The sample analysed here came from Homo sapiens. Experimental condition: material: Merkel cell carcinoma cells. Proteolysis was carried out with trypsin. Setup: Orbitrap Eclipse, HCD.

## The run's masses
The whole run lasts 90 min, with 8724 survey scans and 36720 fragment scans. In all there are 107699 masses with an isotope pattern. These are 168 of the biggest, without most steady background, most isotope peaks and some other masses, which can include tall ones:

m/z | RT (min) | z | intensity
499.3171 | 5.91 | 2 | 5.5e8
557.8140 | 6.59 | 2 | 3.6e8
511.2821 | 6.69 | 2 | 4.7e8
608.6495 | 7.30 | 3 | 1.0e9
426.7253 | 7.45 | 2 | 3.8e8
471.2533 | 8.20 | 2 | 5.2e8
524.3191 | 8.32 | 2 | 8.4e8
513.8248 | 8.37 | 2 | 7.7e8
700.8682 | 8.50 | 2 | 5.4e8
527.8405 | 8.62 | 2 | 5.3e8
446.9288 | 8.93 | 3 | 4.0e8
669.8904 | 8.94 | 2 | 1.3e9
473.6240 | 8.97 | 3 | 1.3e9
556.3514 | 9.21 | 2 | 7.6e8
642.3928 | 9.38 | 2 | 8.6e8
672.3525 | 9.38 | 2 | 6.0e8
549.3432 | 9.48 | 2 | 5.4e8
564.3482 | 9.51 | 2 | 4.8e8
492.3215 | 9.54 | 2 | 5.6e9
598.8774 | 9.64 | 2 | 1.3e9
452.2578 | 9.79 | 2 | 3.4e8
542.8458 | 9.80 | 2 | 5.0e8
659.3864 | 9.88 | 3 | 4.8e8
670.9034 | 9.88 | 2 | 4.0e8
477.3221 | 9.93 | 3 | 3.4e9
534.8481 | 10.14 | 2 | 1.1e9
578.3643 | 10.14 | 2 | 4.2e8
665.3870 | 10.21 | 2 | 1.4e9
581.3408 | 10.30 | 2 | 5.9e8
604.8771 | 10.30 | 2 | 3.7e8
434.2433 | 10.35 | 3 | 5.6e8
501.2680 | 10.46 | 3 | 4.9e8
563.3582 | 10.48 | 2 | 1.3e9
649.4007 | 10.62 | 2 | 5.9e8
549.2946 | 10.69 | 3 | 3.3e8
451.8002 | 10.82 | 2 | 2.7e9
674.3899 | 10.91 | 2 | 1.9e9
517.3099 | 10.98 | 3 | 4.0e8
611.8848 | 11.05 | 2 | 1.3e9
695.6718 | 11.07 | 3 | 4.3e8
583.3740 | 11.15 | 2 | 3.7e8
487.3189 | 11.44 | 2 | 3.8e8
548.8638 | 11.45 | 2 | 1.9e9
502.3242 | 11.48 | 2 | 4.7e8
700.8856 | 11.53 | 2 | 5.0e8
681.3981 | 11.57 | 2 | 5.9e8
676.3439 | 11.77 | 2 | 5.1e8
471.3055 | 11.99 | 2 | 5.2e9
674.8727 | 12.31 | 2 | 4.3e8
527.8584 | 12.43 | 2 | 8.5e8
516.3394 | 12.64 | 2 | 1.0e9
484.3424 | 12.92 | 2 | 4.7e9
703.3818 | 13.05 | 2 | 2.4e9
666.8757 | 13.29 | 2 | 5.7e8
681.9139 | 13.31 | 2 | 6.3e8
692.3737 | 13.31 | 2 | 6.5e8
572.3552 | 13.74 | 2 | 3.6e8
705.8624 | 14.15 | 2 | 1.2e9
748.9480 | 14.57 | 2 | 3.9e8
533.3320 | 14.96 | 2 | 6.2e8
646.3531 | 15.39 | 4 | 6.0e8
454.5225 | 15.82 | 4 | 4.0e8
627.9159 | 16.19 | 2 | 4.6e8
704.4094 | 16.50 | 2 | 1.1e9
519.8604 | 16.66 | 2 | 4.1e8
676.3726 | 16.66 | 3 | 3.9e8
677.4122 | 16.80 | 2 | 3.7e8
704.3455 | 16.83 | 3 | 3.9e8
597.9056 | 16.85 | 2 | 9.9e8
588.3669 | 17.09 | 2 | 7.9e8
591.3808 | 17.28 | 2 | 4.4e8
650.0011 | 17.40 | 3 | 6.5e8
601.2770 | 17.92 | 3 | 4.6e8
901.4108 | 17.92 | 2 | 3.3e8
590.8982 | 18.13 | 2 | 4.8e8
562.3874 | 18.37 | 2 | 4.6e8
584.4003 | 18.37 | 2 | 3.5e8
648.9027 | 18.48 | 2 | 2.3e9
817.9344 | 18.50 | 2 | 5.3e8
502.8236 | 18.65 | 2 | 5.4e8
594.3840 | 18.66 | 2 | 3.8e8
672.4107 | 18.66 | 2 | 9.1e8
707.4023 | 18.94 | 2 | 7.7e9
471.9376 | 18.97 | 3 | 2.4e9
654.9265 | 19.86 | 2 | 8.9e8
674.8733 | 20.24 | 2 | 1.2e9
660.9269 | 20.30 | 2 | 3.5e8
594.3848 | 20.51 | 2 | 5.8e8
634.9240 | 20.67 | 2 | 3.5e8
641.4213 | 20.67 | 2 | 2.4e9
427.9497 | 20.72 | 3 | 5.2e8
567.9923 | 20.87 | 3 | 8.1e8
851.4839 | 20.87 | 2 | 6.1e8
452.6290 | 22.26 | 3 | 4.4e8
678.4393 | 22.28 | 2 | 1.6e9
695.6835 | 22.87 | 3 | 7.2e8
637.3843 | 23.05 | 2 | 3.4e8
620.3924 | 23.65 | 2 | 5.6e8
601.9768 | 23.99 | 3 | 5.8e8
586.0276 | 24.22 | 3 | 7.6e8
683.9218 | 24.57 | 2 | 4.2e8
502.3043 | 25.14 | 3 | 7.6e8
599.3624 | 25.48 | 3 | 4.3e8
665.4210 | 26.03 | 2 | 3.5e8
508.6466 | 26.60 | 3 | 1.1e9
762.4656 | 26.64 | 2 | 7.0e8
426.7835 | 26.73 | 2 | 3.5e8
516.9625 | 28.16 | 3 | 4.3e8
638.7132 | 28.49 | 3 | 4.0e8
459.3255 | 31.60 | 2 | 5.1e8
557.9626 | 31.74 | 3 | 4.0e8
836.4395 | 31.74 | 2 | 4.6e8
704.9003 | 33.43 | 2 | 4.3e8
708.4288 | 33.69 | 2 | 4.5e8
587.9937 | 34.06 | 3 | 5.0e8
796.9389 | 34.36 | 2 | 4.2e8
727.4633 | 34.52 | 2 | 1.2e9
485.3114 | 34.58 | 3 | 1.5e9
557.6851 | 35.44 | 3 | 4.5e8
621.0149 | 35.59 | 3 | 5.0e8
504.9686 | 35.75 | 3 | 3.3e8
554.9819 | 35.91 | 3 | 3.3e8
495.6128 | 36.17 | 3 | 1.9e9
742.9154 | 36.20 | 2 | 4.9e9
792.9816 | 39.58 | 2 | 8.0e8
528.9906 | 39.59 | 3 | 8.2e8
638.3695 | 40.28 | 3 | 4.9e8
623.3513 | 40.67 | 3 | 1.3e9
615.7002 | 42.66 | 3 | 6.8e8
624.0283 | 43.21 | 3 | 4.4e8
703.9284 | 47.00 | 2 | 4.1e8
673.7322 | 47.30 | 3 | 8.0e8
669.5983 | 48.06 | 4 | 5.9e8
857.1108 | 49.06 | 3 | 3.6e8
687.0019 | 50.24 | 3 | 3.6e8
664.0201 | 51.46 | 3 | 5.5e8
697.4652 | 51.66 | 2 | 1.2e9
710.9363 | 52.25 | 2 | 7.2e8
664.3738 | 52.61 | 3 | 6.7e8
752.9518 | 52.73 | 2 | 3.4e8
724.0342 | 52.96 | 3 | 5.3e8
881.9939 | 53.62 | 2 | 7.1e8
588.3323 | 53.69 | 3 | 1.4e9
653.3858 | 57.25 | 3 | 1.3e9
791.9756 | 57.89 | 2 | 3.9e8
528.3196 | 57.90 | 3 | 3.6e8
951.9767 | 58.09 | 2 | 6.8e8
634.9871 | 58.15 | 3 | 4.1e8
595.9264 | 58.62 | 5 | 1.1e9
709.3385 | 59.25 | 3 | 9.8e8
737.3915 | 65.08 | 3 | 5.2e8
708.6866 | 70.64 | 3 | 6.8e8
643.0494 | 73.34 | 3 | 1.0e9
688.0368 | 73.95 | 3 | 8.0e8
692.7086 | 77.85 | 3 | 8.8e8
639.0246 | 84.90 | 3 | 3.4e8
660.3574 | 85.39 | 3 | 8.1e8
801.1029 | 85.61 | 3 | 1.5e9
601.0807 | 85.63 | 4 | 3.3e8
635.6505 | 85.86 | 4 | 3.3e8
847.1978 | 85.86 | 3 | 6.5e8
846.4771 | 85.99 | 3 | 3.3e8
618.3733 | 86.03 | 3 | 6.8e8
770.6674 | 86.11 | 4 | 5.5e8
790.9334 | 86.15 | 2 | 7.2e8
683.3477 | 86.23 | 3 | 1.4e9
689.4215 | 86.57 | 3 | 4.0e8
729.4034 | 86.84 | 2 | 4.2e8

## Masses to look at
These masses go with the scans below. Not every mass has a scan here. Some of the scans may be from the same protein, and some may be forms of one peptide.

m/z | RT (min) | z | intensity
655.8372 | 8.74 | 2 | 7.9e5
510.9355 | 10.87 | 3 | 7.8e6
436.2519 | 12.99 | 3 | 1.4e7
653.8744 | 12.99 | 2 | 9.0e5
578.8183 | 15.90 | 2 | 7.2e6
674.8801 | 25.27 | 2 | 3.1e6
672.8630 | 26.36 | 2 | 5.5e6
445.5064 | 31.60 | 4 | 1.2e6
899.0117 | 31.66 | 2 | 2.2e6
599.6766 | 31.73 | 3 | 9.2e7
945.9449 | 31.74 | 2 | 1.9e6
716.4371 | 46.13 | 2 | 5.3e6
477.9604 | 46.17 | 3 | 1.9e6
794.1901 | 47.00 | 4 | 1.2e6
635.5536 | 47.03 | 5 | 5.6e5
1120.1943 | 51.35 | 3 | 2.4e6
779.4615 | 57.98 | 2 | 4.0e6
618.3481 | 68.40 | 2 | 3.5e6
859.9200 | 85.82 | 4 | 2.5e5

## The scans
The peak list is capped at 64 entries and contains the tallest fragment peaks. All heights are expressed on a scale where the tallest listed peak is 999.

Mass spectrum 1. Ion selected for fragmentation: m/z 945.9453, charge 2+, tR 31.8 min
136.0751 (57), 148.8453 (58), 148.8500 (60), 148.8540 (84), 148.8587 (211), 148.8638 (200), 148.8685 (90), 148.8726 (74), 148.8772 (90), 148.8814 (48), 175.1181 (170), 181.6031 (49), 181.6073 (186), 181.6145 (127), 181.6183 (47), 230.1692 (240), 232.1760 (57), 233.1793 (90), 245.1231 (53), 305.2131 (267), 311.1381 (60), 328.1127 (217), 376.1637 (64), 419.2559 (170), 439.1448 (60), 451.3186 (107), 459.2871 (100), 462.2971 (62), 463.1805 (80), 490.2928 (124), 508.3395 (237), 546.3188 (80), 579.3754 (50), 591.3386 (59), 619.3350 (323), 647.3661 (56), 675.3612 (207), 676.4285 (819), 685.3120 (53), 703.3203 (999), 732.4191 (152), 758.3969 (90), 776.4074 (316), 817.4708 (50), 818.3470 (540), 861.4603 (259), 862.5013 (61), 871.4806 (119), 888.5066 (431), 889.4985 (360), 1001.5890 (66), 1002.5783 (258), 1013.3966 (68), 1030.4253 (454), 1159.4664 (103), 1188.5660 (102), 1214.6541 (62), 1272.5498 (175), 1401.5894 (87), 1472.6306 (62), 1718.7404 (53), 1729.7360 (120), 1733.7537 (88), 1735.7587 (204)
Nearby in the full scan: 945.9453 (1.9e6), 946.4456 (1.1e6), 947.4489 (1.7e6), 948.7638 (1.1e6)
Labelled peaks:
y1 175.1181
y5 703.3203
y6 818.3470
y8 1030.4253
y9 1159.4664
y10 1272.5498
y11 1401.5894
y12 1472.6306
b1 419.2559
b2 490.2928
b3 619.3350
b4 732.4191
b5 861.4603
b8 1188.5660
y2-17 245.1231
y3-17 376.1637
y5-18 685.3120
y8-17 1013.3966
a2 462.2971
a3 591.3386
internal-PDD 328.1127
immonium Y 136.0751
cleaved tag 305.2131
Likeliest peptide: [TMTpro]-NAEIEPDDYFMSR - very strong
Protein: Nuclease EXOG, mitochondrial (EXOG, Q9Y2C4)

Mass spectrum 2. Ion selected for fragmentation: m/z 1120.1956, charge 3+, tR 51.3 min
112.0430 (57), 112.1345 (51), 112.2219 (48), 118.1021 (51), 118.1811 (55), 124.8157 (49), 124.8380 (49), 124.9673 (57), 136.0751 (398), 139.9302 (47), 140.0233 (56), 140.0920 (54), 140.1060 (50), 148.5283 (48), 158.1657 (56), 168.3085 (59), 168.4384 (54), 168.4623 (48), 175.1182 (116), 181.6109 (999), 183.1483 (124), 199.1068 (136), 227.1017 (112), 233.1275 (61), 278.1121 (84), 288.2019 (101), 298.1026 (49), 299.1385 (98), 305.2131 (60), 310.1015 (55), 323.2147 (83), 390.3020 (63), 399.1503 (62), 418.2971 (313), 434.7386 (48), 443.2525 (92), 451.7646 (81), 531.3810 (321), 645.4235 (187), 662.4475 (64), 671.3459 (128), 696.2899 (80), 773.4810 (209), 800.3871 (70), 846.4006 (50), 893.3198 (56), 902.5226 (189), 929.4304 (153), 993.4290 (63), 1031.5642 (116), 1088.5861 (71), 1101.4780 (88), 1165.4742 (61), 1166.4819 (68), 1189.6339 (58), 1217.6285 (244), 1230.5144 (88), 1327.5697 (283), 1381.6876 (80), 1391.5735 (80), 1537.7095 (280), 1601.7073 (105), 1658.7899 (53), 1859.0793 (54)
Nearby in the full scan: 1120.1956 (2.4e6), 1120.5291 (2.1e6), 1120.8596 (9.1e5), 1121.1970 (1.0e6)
Labelled peaks: no assignments
Likeliest peptide: no confident match
Seems to contain ions of: [TMTpro]-LLNQEEGEYYNVPIPEGDEEGNM[Oxidation]ELR (3+), giving y1 175.1182, y2 288.2019, b2 531.3810, b3 645.4235, b4 773.4810, b5 902.5226, y8 993.4290, b6 1031.5642, b7 1088.5861, y10 1165.4742, b8 1217.6285, y12 1391.5735, y14 1601.7073

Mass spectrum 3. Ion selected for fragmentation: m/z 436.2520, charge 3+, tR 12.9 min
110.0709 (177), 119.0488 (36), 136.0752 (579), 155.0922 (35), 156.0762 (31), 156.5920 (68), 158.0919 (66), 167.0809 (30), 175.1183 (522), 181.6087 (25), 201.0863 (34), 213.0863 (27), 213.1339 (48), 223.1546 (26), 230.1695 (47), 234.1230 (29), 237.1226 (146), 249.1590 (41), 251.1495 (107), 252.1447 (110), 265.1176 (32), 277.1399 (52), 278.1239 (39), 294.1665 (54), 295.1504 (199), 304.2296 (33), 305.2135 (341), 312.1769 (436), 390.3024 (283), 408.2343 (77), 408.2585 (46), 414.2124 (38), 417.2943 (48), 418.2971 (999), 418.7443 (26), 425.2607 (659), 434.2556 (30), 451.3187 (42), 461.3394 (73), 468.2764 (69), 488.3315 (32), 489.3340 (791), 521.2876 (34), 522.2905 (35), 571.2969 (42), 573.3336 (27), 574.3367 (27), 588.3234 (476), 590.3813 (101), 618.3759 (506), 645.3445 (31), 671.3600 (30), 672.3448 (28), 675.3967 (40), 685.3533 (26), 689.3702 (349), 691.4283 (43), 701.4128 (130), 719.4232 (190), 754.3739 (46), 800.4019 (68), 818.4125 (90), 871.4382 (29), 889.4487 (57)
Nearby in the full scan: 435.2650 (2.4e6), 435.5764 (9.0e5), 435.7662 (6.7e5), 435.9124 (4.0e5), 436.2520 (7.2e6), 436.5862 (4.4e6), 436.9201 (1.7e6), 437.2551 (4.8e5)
Labelled peaks:
y1 175.1183
y2 312.1769
y2^2 156.5920
y3 425.2607
y3^2 213.1339
y4 588.3234
y5 689.3702
y6 818.4125
y7 889.4487
b1 418.2971
b2 489.3340
b3 618.3759
b4 719.4232
y1-17 158.0919
y2-18 294.1665
y2-17 295.1504
y3-17 408.2343
y4-17 571.2969
y5-18 671.3600
y5-17 672.3448
y6-18 800.4019
y7-18 871.4382
b4-18 701.4128
a1 390.3024
a2 461.3394
a3 590.3813
a4 691.4283
internal-AE 201.0863
internal-LH-28 223.1546
internal-TY-28 237.1226
internal-LH 251.1495
internal-TY 265.1176
internal-YLH 414.2124
immonium H 110.0709
immonium Y 136.0752
cleaved tag 305.2135
Likeliest peptide: [TMTpro]-LAETYLHR - very strong
Protein: Probable ATP-dependent RNA helicase DDX6 (DDX6, P26196)

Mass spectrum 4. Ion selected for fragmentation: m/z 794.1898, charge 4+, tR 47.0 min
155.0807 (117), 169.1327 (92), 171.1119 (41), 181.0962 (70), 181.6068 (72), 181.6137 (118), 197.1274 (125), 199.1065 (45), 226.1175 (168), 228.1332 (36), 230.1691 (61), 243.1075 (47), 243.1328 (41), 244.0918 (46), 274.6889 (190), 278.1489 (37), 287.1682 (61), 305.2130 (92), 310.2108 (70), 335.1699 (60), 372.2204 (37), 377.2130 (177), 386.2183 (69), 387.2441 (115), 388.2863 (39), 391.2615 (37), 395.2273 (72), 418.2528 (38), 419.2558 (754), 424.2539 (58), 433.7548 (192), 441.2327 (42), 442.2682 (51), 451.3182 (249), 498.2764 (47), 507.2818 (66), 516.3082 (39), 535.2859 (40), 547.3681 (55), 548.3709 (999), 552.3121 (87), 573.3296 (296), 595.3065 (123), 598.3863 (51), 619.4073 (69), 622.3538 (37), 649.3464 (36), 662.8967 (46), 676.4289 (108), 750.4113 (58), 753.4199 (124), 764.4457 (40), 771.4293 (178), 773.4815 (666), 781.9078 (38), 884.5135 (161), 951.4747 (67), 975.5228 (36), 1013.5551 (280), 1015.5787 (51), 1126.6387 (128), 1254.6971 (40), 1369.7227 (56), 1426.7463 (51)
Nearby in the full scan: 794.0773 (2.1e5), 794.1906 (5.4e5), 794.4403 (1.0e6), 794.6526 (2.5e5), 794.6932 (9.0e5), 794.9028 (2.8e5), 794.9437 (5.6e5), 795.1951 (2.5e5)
Labelled peaks:
y1 451.3182
y2 548.3709
y2^2 274.6889
y3 619.4073
y3^2 310.2108
y4 676.4289
y5 773.4815
y5^2 387.2441
y7 1015.5787
y10^2 662.8967
b1 419.2558
b2 516.3082
b3 573.3296
b5 771.4293
b6 884.5135
b7 1013.5551
b8 1126.6387
b9 1254.6971
b10 1369.7227
b11 1426.7463
b5-18 753.4199
a1 391.2615
internal-PG 155.0807
internal-PV-28 169.1327
internal-PT-28 171.1119
internal-PT-18 181.0962
internal-PV 197.1274
internal-PT 199.1065
internal-QP 226.1175
internal-LN 228.1332
internal-NQ 243.1075
internal-LE 243.1328
internal-QD 244.0918
internal-PTPV 395.2273
internal-PVLN 424.2539
internal-PTLE 441.2327
internal-PVLNQ 552.3121
internal-PGPTLE 595.3065
internal-PTPVLN 622.3538
cleaved tag 305.2130
Likeliest peptide: [TMTpro]-NPGPTLELQDGPGAPTPVLNQPGAPK[TMTpro] - very strong
Protein: Ubiquitin carboxyl-terminal hydrolase 30 (USP30, Q70CQ3)

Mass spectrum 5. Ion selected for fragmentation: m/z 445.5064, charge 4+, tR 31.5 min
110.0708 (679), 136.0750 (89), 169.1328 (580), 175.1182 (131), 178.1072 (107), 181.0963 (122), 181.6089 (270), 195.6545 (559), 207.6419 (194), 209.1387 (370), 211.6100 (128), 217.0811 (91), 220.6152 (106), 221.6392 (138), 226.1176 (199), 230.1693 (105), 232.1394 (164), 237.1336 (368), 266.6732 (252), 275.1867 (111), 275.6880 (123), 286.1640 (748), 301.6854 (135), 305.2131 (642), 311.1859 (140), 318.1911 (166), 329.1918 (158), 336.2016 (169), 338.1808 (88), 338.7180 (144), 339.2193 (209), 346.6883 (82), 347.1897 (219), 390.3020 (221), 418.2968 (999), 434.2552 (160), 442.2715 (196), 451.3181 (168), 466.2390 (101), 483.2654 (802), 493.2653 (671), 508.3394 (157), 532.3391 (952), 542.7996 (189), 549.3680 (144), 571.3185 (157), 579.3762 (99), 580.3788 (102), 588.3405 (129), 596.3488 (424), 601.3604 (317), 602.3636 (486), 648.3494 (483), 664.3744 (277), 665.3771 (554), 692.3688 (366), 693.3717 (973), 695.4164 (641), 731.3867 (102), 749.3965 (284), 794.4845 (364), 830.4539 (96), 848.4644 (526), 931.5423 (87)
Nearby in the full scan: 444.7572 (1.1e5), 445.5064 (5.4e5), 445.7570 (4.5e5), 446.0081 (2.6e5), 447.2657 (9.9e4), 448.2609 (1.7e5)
Labelled peaks:
y1 175.1182
y2 232.1394
y3 329.1918
y5 483.2654
y6 596.3488
y7 695.4164
y8 794.4845
y9 931.5423
y9^3 311.1859
b1 418.2968
b3 648.3494
b4 749.3965
b5 848.4644
b6^2 493.2653
b7^2 542.7996
y5-17 466.2390
b4-18 731.3867
b5-18 830.4539
a1 390.3020
internal-VHV 336.2016
internal-TVH 338.1808
immonium H 110.0708
cleaved tag 305.2131
Likeliest peptide: [TMTpro]-LDDTVHVVIAT[Dehydrated]PGR - strong
Protein: Probable ATP-dependent RNA helicase DDX6 (DDX6, P26196)

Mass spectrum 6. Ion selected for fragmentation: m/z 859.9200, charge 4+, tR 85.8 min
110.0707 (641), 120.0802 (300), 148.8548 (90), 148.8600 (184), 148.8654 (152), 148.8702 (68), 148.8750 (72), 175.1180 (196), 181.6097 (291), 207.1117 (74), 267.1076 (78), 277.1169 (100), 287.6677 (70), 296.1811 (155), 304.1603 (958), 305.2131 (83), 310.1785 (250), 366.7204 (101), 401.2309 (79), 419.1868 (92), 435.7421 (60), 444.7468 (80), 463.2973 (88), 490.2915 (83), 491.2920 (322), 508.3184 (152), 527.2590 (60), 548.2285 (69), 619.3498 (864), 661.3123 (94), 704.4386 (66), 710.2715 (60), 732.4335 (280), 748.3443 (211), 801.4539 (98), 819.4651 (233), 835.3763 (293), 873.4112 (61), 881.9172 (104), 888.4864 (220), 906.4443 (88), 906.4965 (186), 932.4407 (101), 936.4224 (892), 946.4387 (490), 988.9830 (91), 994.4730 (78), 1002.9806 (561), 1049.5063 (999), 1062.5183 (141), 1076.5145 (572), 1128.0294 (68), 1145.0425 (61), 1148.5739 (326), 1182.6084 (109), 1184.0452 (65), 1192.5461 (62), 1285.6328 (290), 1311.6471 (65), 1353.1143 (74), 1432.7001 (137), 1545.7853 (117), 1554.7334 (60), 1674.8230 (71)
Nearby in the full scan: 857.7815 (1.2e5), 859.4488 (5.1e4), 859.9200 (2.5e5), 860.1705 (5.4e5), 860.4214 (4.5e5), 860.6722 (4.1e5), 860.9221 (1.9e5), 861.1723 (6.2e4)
Labelled peaks:
y1 175.1180
y2 304.1603
y3 419.1868
y4 548.2285
y5 661.3123
y6 748.3443
y7 835.3763
y8 936.4224
y9 1049.5063
y10 1148.5739
y11 1285.6328
y12 1432.7001
y13 1545.7853
y14 1674.8230
y15^2 906.4443
y19^2 1128.0294
y20^2 1192.5461
y23^2 1353.1143
b1 491.2920
b2 619.3498
b3 732.4335
b4 819.4651
b5 906.4965
b7 1182.6084
b8 1311.6471
b10 1554.7334
b12^2 881.9172
b13^2 946.4387
b14^2 1002.9806
b15^2 1076.5145
b16^2 1145.0425
y20-17^2 1184.0452
b4-18 801.4539
b5-18 888.4864
b14-17^2 994.4730
a1 463.2973
a3 704.4386
internal-HE 267.1076
internal-FE 277.1169
internal-HELF 527.2590
immonium H 110.0707
immonium F 120.0802
cleaved tag 305.2131
Likeliest peptide: [TMTpro]-WQISSFEEQDAHELFHVITSSLEDER - very strong
Protein: Ubiquitin carboxyl-terminal hydrolase 30 (USP30, Q70CQ3)

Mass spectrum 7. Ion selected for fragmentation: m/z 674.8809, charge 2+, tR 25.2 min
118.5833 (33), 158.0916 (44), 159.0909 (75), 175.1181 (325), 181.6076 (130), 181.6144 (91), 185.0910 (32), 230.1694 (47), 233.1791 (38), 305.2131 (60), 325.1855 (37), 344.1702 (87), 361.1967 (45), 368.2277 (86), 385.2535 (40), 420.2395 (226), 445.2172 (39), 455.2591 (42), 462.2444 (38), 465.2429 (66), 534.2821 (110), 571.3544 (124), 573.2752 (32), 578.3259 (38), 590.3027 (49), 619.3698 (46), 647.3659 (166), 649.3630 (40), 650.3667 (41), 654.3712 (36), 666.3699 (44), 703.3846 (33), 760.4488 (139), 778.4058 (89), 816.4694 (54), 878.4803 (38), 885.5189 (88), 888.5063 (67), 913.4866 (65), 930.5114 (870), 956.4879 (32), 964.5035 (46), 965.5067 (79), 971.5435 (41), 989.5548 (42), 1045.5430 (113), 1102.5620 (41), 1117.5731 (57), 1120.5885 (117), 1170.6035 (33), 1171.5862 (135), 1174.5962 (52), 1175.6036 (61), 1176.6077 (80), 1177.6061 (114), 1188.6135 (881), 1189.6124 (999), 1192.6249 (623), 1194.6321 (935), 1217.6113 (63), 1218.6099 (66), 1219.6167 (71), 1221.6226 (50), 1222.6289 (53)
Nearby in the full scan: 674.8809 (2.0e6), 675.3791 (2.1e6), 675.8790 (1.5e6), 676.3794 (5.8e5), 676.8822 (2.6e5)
Labelled peaks:
y1 175.1181
y2 361.1967
y3 462.2444
y4 590.3027
y5 703.3846
y6 816.4694
y7 930.5114
y1-17 158.0916
y2-17 344.1702
y3-17 445.2172
y4-17 573.2752
y7-17 913.4866
b6-17 971.5435
parent-17^2 666.3699
immonium W 159.0909
cleaved tag 305.2131
Likeliest peptide: [TMTpro]-NNIIQTWR - strong
Protein: Glycine--tRNA ligase (GARS1, P41250)

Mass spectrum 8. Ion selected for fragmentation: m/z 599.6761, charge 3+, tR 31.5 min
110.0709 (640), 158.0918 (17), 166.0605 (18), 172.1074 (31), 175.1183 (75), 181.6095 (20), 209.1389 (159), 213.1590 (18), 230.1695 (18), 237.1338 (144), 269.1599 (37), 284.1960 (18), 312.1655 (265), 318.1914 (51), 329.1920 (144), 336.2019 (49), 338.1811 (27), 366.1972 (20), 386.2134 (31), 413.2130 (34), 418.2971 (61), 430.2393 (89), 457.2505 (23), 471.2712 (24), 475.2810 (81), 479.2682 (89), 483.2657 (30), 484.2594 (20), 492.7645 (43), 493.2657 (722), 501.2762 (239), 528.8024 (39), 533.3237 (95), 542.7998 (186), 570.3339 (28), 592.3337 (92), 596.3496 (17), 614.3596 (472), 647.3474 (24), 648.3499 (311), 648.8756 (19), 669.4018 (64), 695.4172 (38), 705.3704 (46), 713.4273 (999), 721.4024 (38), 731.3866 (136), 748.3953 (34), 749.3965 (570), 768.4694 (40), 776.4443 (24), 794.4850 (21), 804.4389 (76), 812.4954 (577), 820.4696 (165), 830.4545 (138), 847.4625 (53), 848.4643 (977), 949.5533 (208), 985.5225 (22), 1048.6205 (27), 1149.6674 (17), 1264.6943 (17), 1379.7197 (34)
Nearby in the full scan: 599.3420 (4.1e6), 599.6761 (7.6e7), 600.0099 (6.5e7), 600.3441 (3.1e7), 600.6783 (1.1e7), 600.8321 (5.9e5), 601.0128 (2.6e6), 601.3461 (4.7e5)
Against scan 5, this peptide measures about 18.01 Da heavier. Recurring here: that scan's b1, b3, b4, b5, b6^2, b7^2, y1 and y3. Shifted by that mass: that scan's y5 to 501.2762, y6 to 614.3596, y7 to 713.4273, y8 to 812.4954, y9 to 949.5533.
Labelled peaks:
y1 175.1183
y3 329.1920
y4 430.2393
y5 501.2762
y6 614.3596
y7 713.4273
y8 812.4954
y9 949.5533
y9^2 475.2810
y10 1048.6205
y11 1149.6674
y12 1264.6943
y13 1379.7197
b1 418.2971
b2 533.3237
b3 648.3499
b4 749.3965
b5 848.4643
b6 985.5225
b6^2 493.2657
b7^2 542.7998
b8^2 592.3337
b9^2 648.8756
y1-17 158.0918
y3-17 312.1655
y4-17 413.2130
y5-18 483.2657
y6-18 596.3496
y7-18 695.4172
y8-18 794.4850
b4-18 731.3866
b5-18 830.4545
a4 721.4024
a5 820.4696
internal-VH-28 209.1389
internal-VI 213.1590
internal-VH 237.1338
internal-VIA 284.1960
internal-VHV 336.2019
internal-TVH 338.1811
immonium H 110.0709
Likeliest peptide: [TMTpro]-LDDTVHVVIATPGR - very strong
Protein: Probable ATP-dependent RNA helicase DDX6 (DDX6, P26196)

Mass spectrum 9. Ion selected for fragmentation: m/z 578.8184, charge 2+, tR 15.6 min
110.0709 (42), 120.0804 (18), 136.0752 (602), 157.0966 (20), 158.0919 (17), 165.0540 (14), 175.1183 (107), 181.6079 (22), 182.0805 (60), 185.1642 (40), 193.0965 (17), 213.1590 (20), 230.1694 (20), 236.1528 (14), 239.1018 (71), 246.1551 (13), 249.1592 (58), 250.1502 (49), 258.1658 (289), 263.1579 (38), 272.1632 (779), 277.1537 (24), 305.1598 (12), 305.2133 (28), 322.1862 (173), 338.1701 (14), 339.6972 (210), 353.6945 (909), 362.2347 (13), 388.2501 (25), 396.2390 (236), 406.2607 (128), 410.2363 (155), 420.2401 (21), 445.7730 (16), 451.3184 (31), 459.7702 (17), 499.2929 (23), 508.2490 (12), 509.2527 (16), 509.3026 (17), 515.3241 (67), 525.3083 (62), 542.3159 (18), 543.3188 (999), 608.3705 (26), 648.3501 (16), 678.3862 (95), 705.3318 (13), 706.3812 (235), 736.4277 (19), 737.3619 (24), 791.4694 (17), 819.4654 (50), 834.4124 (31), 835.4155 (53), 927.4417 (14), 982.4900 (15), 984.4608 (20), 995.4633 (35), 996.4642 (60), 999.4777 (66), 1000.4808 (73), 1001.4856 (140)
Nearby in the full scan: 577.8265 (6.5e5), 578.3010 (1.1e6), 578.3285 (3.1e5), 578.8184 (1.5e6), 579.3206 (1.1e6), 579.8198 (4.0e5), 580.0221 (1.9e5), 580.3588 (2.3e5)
Labelled peaks:
y1 182.0805
y2 239.1018
y3 338.1701
b1 406.2607
b2 543.3188
b3 706.3812
b4 819.4654
b4^2 410.2363
b5^2 459.7702
b2-18 525.3083
a2 515.3241
a3 678.3862
a4 791.4694
immonium H 110.0709
immonium Y 136.0752
cleaved tag 305.2133
Likeliest peptide: [TMTpro]-THYIVGY - very strong
Protein: Dolichyl-diphosphooligosaccharide--protein glycosyltransferase subunit 1 (RPN1, P04843)

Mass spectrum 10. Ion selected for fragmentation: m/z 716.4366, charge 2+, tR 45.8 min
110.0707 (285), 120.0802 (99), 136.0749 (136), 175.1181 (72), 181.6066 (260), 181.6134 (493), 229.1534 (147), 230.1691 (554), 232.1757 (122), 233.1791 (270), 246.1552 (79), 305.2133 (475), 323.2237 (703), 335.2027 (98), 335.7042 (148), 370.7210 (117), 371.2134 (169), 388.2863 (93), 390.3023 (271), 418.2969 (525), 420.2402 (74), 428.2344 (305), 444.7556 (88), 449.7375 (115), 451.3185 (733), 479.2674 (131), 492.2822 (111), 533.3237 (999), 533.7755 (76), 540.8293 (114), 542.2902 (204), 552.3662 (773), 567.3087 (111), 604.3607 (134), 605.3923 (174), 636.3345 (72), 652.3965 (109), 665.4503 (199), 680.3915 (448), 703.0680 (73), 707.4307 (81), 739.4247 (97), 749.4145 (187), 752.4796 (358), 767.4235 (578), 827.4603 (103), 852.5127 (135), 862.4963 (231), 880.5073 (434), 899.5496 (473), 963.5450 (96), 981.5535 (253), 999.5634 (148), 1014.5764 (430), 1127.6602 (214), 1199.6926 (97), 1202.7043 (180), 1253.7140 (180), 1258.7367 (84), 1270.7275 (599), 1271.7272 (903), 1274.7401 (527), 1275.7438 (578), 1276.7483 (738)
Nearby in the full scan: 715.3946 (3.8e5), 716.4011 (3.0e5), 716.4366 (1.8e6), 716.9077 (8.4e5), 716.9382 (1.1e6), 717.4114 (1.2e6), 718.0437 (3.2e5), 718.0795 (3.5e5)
Labelled peaks:
y1 451.3185
y2 552.3662
y3 665.4503
y4 752.4796
y5 899.5496
y6 1014.5764
b1 418.2969
b2 533.3237
b3 680.3915
b4 767.4235
b5 880.5073
b6 981.5535
b4-18 749.4145
b5-18 862.4963
b6-18 963.5450
a1 390.3023
a3 652.3965
a4 739.4247
a5 852.5127
parent-18^2 707.4307
immonium F 120.0802
cleaved tag 305.2133
Likeliest peptide: [TMTpro]-LDFSITK[TMTpro] - very strong
Protein: Dolichyl-diphosphooligosaccharide--protein glycosyltransferase subunit 1 (RPN1, P04843)

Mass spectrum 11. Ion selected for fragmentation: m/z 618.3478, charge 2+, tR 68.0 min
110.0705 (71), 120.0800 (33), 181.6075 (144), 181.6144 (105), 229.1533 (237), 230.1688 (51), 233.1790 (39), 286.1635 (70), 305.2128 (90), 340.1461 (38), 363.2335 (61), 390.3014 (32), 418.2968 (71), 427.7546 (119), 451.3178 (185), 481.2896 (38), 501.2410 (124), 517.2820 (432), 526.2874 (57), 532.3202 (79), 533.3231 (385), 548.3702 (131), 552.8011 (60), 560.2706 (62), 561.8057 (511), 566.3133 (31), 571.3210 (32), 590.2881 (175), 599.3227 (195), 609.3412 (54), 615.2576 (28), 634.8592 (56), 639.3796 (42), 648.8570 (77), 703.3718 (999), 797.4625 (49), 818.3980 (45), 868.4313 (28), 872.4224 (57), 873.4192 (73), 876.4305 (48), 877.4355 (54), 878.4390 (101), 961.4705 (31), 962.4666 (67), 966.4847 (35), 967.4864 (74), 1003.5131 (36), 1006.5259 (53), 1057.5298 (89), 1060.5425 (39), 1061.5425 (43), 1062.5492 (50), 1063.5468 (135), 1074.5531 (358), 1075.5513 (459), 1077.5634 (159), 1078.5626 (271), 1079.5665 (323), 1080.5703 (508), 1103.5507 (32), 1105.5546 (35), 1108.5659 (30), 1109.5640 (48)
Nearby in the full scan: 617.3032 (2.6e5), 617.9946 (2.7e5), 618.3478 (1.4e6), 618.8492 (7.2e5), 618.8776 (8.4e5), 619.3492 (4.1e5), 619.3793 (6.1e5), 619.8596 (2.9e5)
Labelled peaks:
y3 340.1461
y5 566.3133
y6 703.3718
y7 818.3980
b1 418.2968
b2 533.3231
b6^2 517.2820
b7^2 552.8011
a1 390.3014
parent-18^2 609.3412
internal-HILD[Cation:Na] 501.2410
immonium H 110.0705
cleaved tag 305.2128
Likeliest peptide: [TMTpro]-IDHILDAL, carrying a sodium ion in place of a proton (+21.982 Da) at an undetermined site - strong
Protein: Dolichyl-diphosphooligosaccharide--protein glycosyltransferase subunit 1 (RPN1, P04843)

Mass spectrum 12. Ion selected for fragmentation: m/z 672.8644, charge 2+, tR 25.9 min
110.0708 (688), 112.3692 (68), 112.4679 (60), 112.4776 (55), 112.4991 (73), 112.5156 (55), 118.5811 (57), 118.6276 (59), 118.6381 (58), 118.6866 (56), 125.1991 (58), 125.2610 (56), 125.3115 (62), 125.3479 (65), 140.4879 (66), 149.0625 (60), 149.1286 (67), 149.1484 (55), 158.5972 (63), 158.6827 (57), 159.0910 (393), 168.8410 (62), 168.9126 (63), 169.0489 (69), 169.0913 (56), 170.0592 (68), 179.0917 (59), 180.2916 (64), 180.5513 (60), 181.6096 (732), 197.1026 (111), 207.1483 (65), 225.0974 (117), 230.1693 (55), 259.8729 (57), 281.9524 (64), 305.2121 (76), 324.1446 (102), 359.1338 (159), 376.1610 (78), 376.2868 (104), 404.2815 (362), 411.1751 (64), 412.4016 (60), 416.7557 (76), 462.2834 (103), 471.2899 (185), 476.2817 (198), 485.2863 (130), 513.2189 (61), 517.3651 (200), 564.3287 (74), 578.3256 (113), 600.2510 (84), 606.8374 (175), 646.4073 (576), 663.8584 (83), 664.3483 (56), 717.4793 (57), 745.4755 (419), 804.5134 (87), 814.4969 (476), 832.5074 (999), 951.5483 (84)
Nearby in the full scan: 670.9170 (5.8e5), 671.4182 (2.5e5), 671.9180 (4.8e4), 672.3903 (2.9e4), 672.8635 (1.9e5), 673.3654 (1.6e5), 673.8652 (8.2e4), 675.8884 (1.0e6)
Labelled peaks:
y3 376.1610
y4 513.2189
y5 600.2510
b1 404.2815
b2 517.3651
b3 646.4073
b4 745.4755
b5 832.5074
b6^2 485.2863
b7^2 578.3256
b8^2 606.8374
y3-17 359.1338
b5-18 814.4969
b6-18 951.5483
b6-18^2 476.2817
a1 376.2868
a4 717.4793
a5 804.5134
parent-18^2 663.8584
parent-17^2 664.3483
internal-SH-28 197.1026
internal-SH 225.0974
internal-HW 324.1446
internal-SHW 411.1751
immonium H 110.0708
immonium W 159.0910
cleaved tag 305.2121
Likeliest peptide: [TMTpro]-VIEVSHWGN - very strong
Protein: Dolichyl-diphosphooligosaccharide--protein glycosyltransferase subunit 1 (RPN1, P04843)

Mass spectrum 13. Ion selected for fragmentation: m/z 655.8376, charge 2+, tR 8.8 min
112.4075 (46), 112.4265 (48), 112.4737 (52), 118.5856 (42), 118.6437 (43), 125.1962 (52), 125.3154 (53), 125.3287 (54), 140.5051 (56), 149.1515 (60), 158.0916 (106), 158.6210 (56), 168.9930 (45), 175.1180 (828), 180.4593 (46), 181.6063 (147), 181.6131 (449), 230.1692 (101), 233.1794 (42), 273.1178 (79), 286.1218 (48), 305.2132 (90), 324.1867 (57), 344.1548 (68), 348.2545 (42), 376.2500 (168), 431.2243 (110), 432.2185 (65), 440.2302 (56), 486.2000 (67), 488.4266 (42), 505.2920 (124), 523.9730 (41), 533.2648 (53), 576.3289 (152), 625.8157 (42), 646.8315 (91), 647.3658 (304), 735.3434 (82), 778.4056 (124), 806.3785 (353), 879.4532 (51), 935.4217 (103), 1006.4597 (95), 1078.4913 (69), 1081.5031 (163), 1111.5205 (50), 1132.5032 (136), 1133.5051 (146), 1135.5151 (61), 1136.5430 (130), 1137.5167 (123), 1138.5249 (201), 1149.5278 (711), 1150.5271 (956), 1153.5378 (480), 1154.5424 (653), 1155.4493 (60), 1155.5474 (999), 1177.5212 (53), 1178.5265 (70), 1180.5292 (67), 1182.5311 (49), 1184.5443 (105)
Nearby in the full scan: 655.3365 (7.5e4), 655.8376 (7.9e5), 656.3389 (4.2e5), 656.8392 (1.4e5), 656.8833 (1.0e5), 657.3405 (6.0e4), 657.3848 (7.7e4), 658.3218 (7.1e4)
Labelled peaks:
y1 175.1180
y4 432.2185
y5 533.2648
y7 735.3434
y8 806.3785
y9 935.4217
b1 376.2500
b2 505.2920
b3 576.3289
b4 647.3658
b5 778.4056
b6 879.4532
b9 1136.5430
y1-17 158.0916
y2-17 273.1178
y3-17 344.1548
a1 348.2545
parent-18^2 646.8315
cleaved tag 305.2132
Likeliest peptide: [TMTpro]-AEAAMTAADR - very strong
Protein: Ubiquitin carboxyl-terminal hydrolase 30 (USP30, Q70CQ3)

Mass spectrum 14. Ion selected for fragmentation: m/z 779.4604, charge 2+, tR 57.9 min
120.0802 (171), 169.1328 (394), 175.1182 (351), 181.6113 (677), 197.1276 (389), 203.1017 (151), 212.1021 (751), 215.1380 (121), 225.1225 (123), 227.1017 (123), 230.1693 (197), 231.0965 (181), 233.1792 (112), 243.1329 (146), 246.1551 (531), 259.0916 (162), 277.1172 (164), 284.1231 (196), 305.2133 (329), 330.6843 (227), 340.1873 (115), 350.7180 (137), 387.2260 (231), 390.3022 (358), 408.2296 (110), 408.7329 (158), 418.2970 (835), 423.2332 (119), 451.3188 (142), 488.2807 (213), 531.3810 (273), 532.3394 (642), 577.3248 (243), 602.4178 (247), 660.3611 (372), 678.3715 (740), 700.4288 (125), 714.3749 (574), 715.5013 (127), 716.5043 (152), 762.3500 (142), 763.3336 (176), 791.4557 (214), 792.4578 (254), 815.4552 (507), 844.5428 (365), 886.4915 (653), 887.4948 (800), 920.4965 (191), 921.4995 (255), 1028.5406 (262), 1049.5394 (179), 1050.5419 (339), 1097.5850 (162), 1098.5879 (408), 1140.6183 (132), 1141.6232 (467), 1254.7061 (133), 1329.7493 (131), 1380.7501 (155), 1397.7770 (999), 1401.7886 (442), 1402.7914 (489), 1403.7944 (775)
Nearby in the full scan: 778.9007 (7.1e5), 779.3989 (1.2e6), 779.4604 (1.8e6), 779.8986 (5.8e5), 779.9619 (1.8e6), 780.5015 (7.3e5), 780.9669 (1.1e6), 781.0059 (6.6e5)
Labelled peaks:
y1 175.1182
y2 246.1551
y4 488.2807
y6 714.3749
y10 1140.6183
b1 418.2970
b2 531.3810
b3 602.4178
b4 715.5013
b5 844.5428
a1 390.3022
cleaved tag 305.2133
Likeliest peptide: [TMTpro]-LLALEPELEAR - very strong
Protein: Dolichyl-diphosphooligosaccharide--protein glycosyltransferase subunit 1 (RPN1, P04843)

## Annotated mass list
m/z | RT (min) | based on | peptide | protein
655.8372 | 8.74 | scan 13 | [TMTpro]-AEAAMTAADR | USP30
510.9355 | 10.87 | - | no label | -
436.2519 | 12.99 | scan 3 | [TMTpro]-LAETYLHR | DDX6
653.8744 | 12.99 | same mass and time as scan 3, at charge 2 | [TMTpro]-LAETYLHR | DDX6
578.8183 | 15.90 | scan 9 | [TMTpro]-THYIVGY | RPN1
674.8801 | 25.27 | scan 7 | [TMTpro]-NNIIQTWR | GARS1
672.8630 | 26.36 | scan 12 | [TMTpro]-VIEVSHWGN | RPN1
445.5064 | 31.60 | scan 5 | [TMTpro]-LDDTVHVVIAT[Dehydrated]PGR | DDX6
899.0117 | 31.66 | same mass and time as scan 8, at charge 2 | [TMTpro]-LDDTVHVVIATPGR | DDX6
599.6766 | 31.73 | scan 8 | [TMTpro]-LDDTVHVVIATPGR | DDX6
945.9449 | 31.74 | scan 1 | [TMTpro]-NAEIEPDDYFMSR | EXOG
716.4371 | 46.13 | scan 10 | [TMTpro]-LDFSITK[TMTpro] | RPN1
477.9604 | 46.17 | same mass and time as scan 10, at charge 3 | [TMTpro]-LDFSITK[TMTpro] | RPN1
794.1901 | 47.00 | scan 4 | [TMTpro]-NPGPTLELQDGPGAPTPVLNQPGAPK[TMTpro] | USP30
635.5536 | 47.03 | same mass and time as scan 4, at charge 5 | [TMTpro]-NPGPTLELQDGPGAPTPVLNQPGAPK[TMTpro] | USP30
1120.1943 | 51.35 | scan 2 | no label | -
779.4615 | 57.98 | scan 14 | [TMTpro]-LLALEPELEAR | RPN1
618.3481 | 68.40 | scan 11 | [TMTpro]-IDHILDAL with a sodium ion in place of a proton (+21.982 Da); the site is not settled | RPN1
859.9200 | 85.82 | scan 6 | [TMTpro]-WQISSFEEQDAHELFHVITSSLEDER | USP30

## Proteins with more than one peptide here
- Scans 3, 5 and 8: 2 peptides of Probable ATP-dependent RNA helicase DDX6 (DDX6, P26196). These scans cover residues 212-225 and 414-421 of its 483 residues.
- Scans 4, 6 and 13: 3 peptides of Ubiquitin carboxyl-terminal hydrolase 30 (USP30, Q70CQ3). These scans cover residues 6-15, 152-177 and 373-398 of its 517 residues.
- Scans 9, 10, 11, 12 and 14: 5 peptides of Dolichyl-diphosphooligosaccharide--protein glycosyltransferase subunit 1 (RPN1, P04843). These scans cover residues 70-80, 233-241, 328-334, 459-465 and 600-607 of its 607 residues.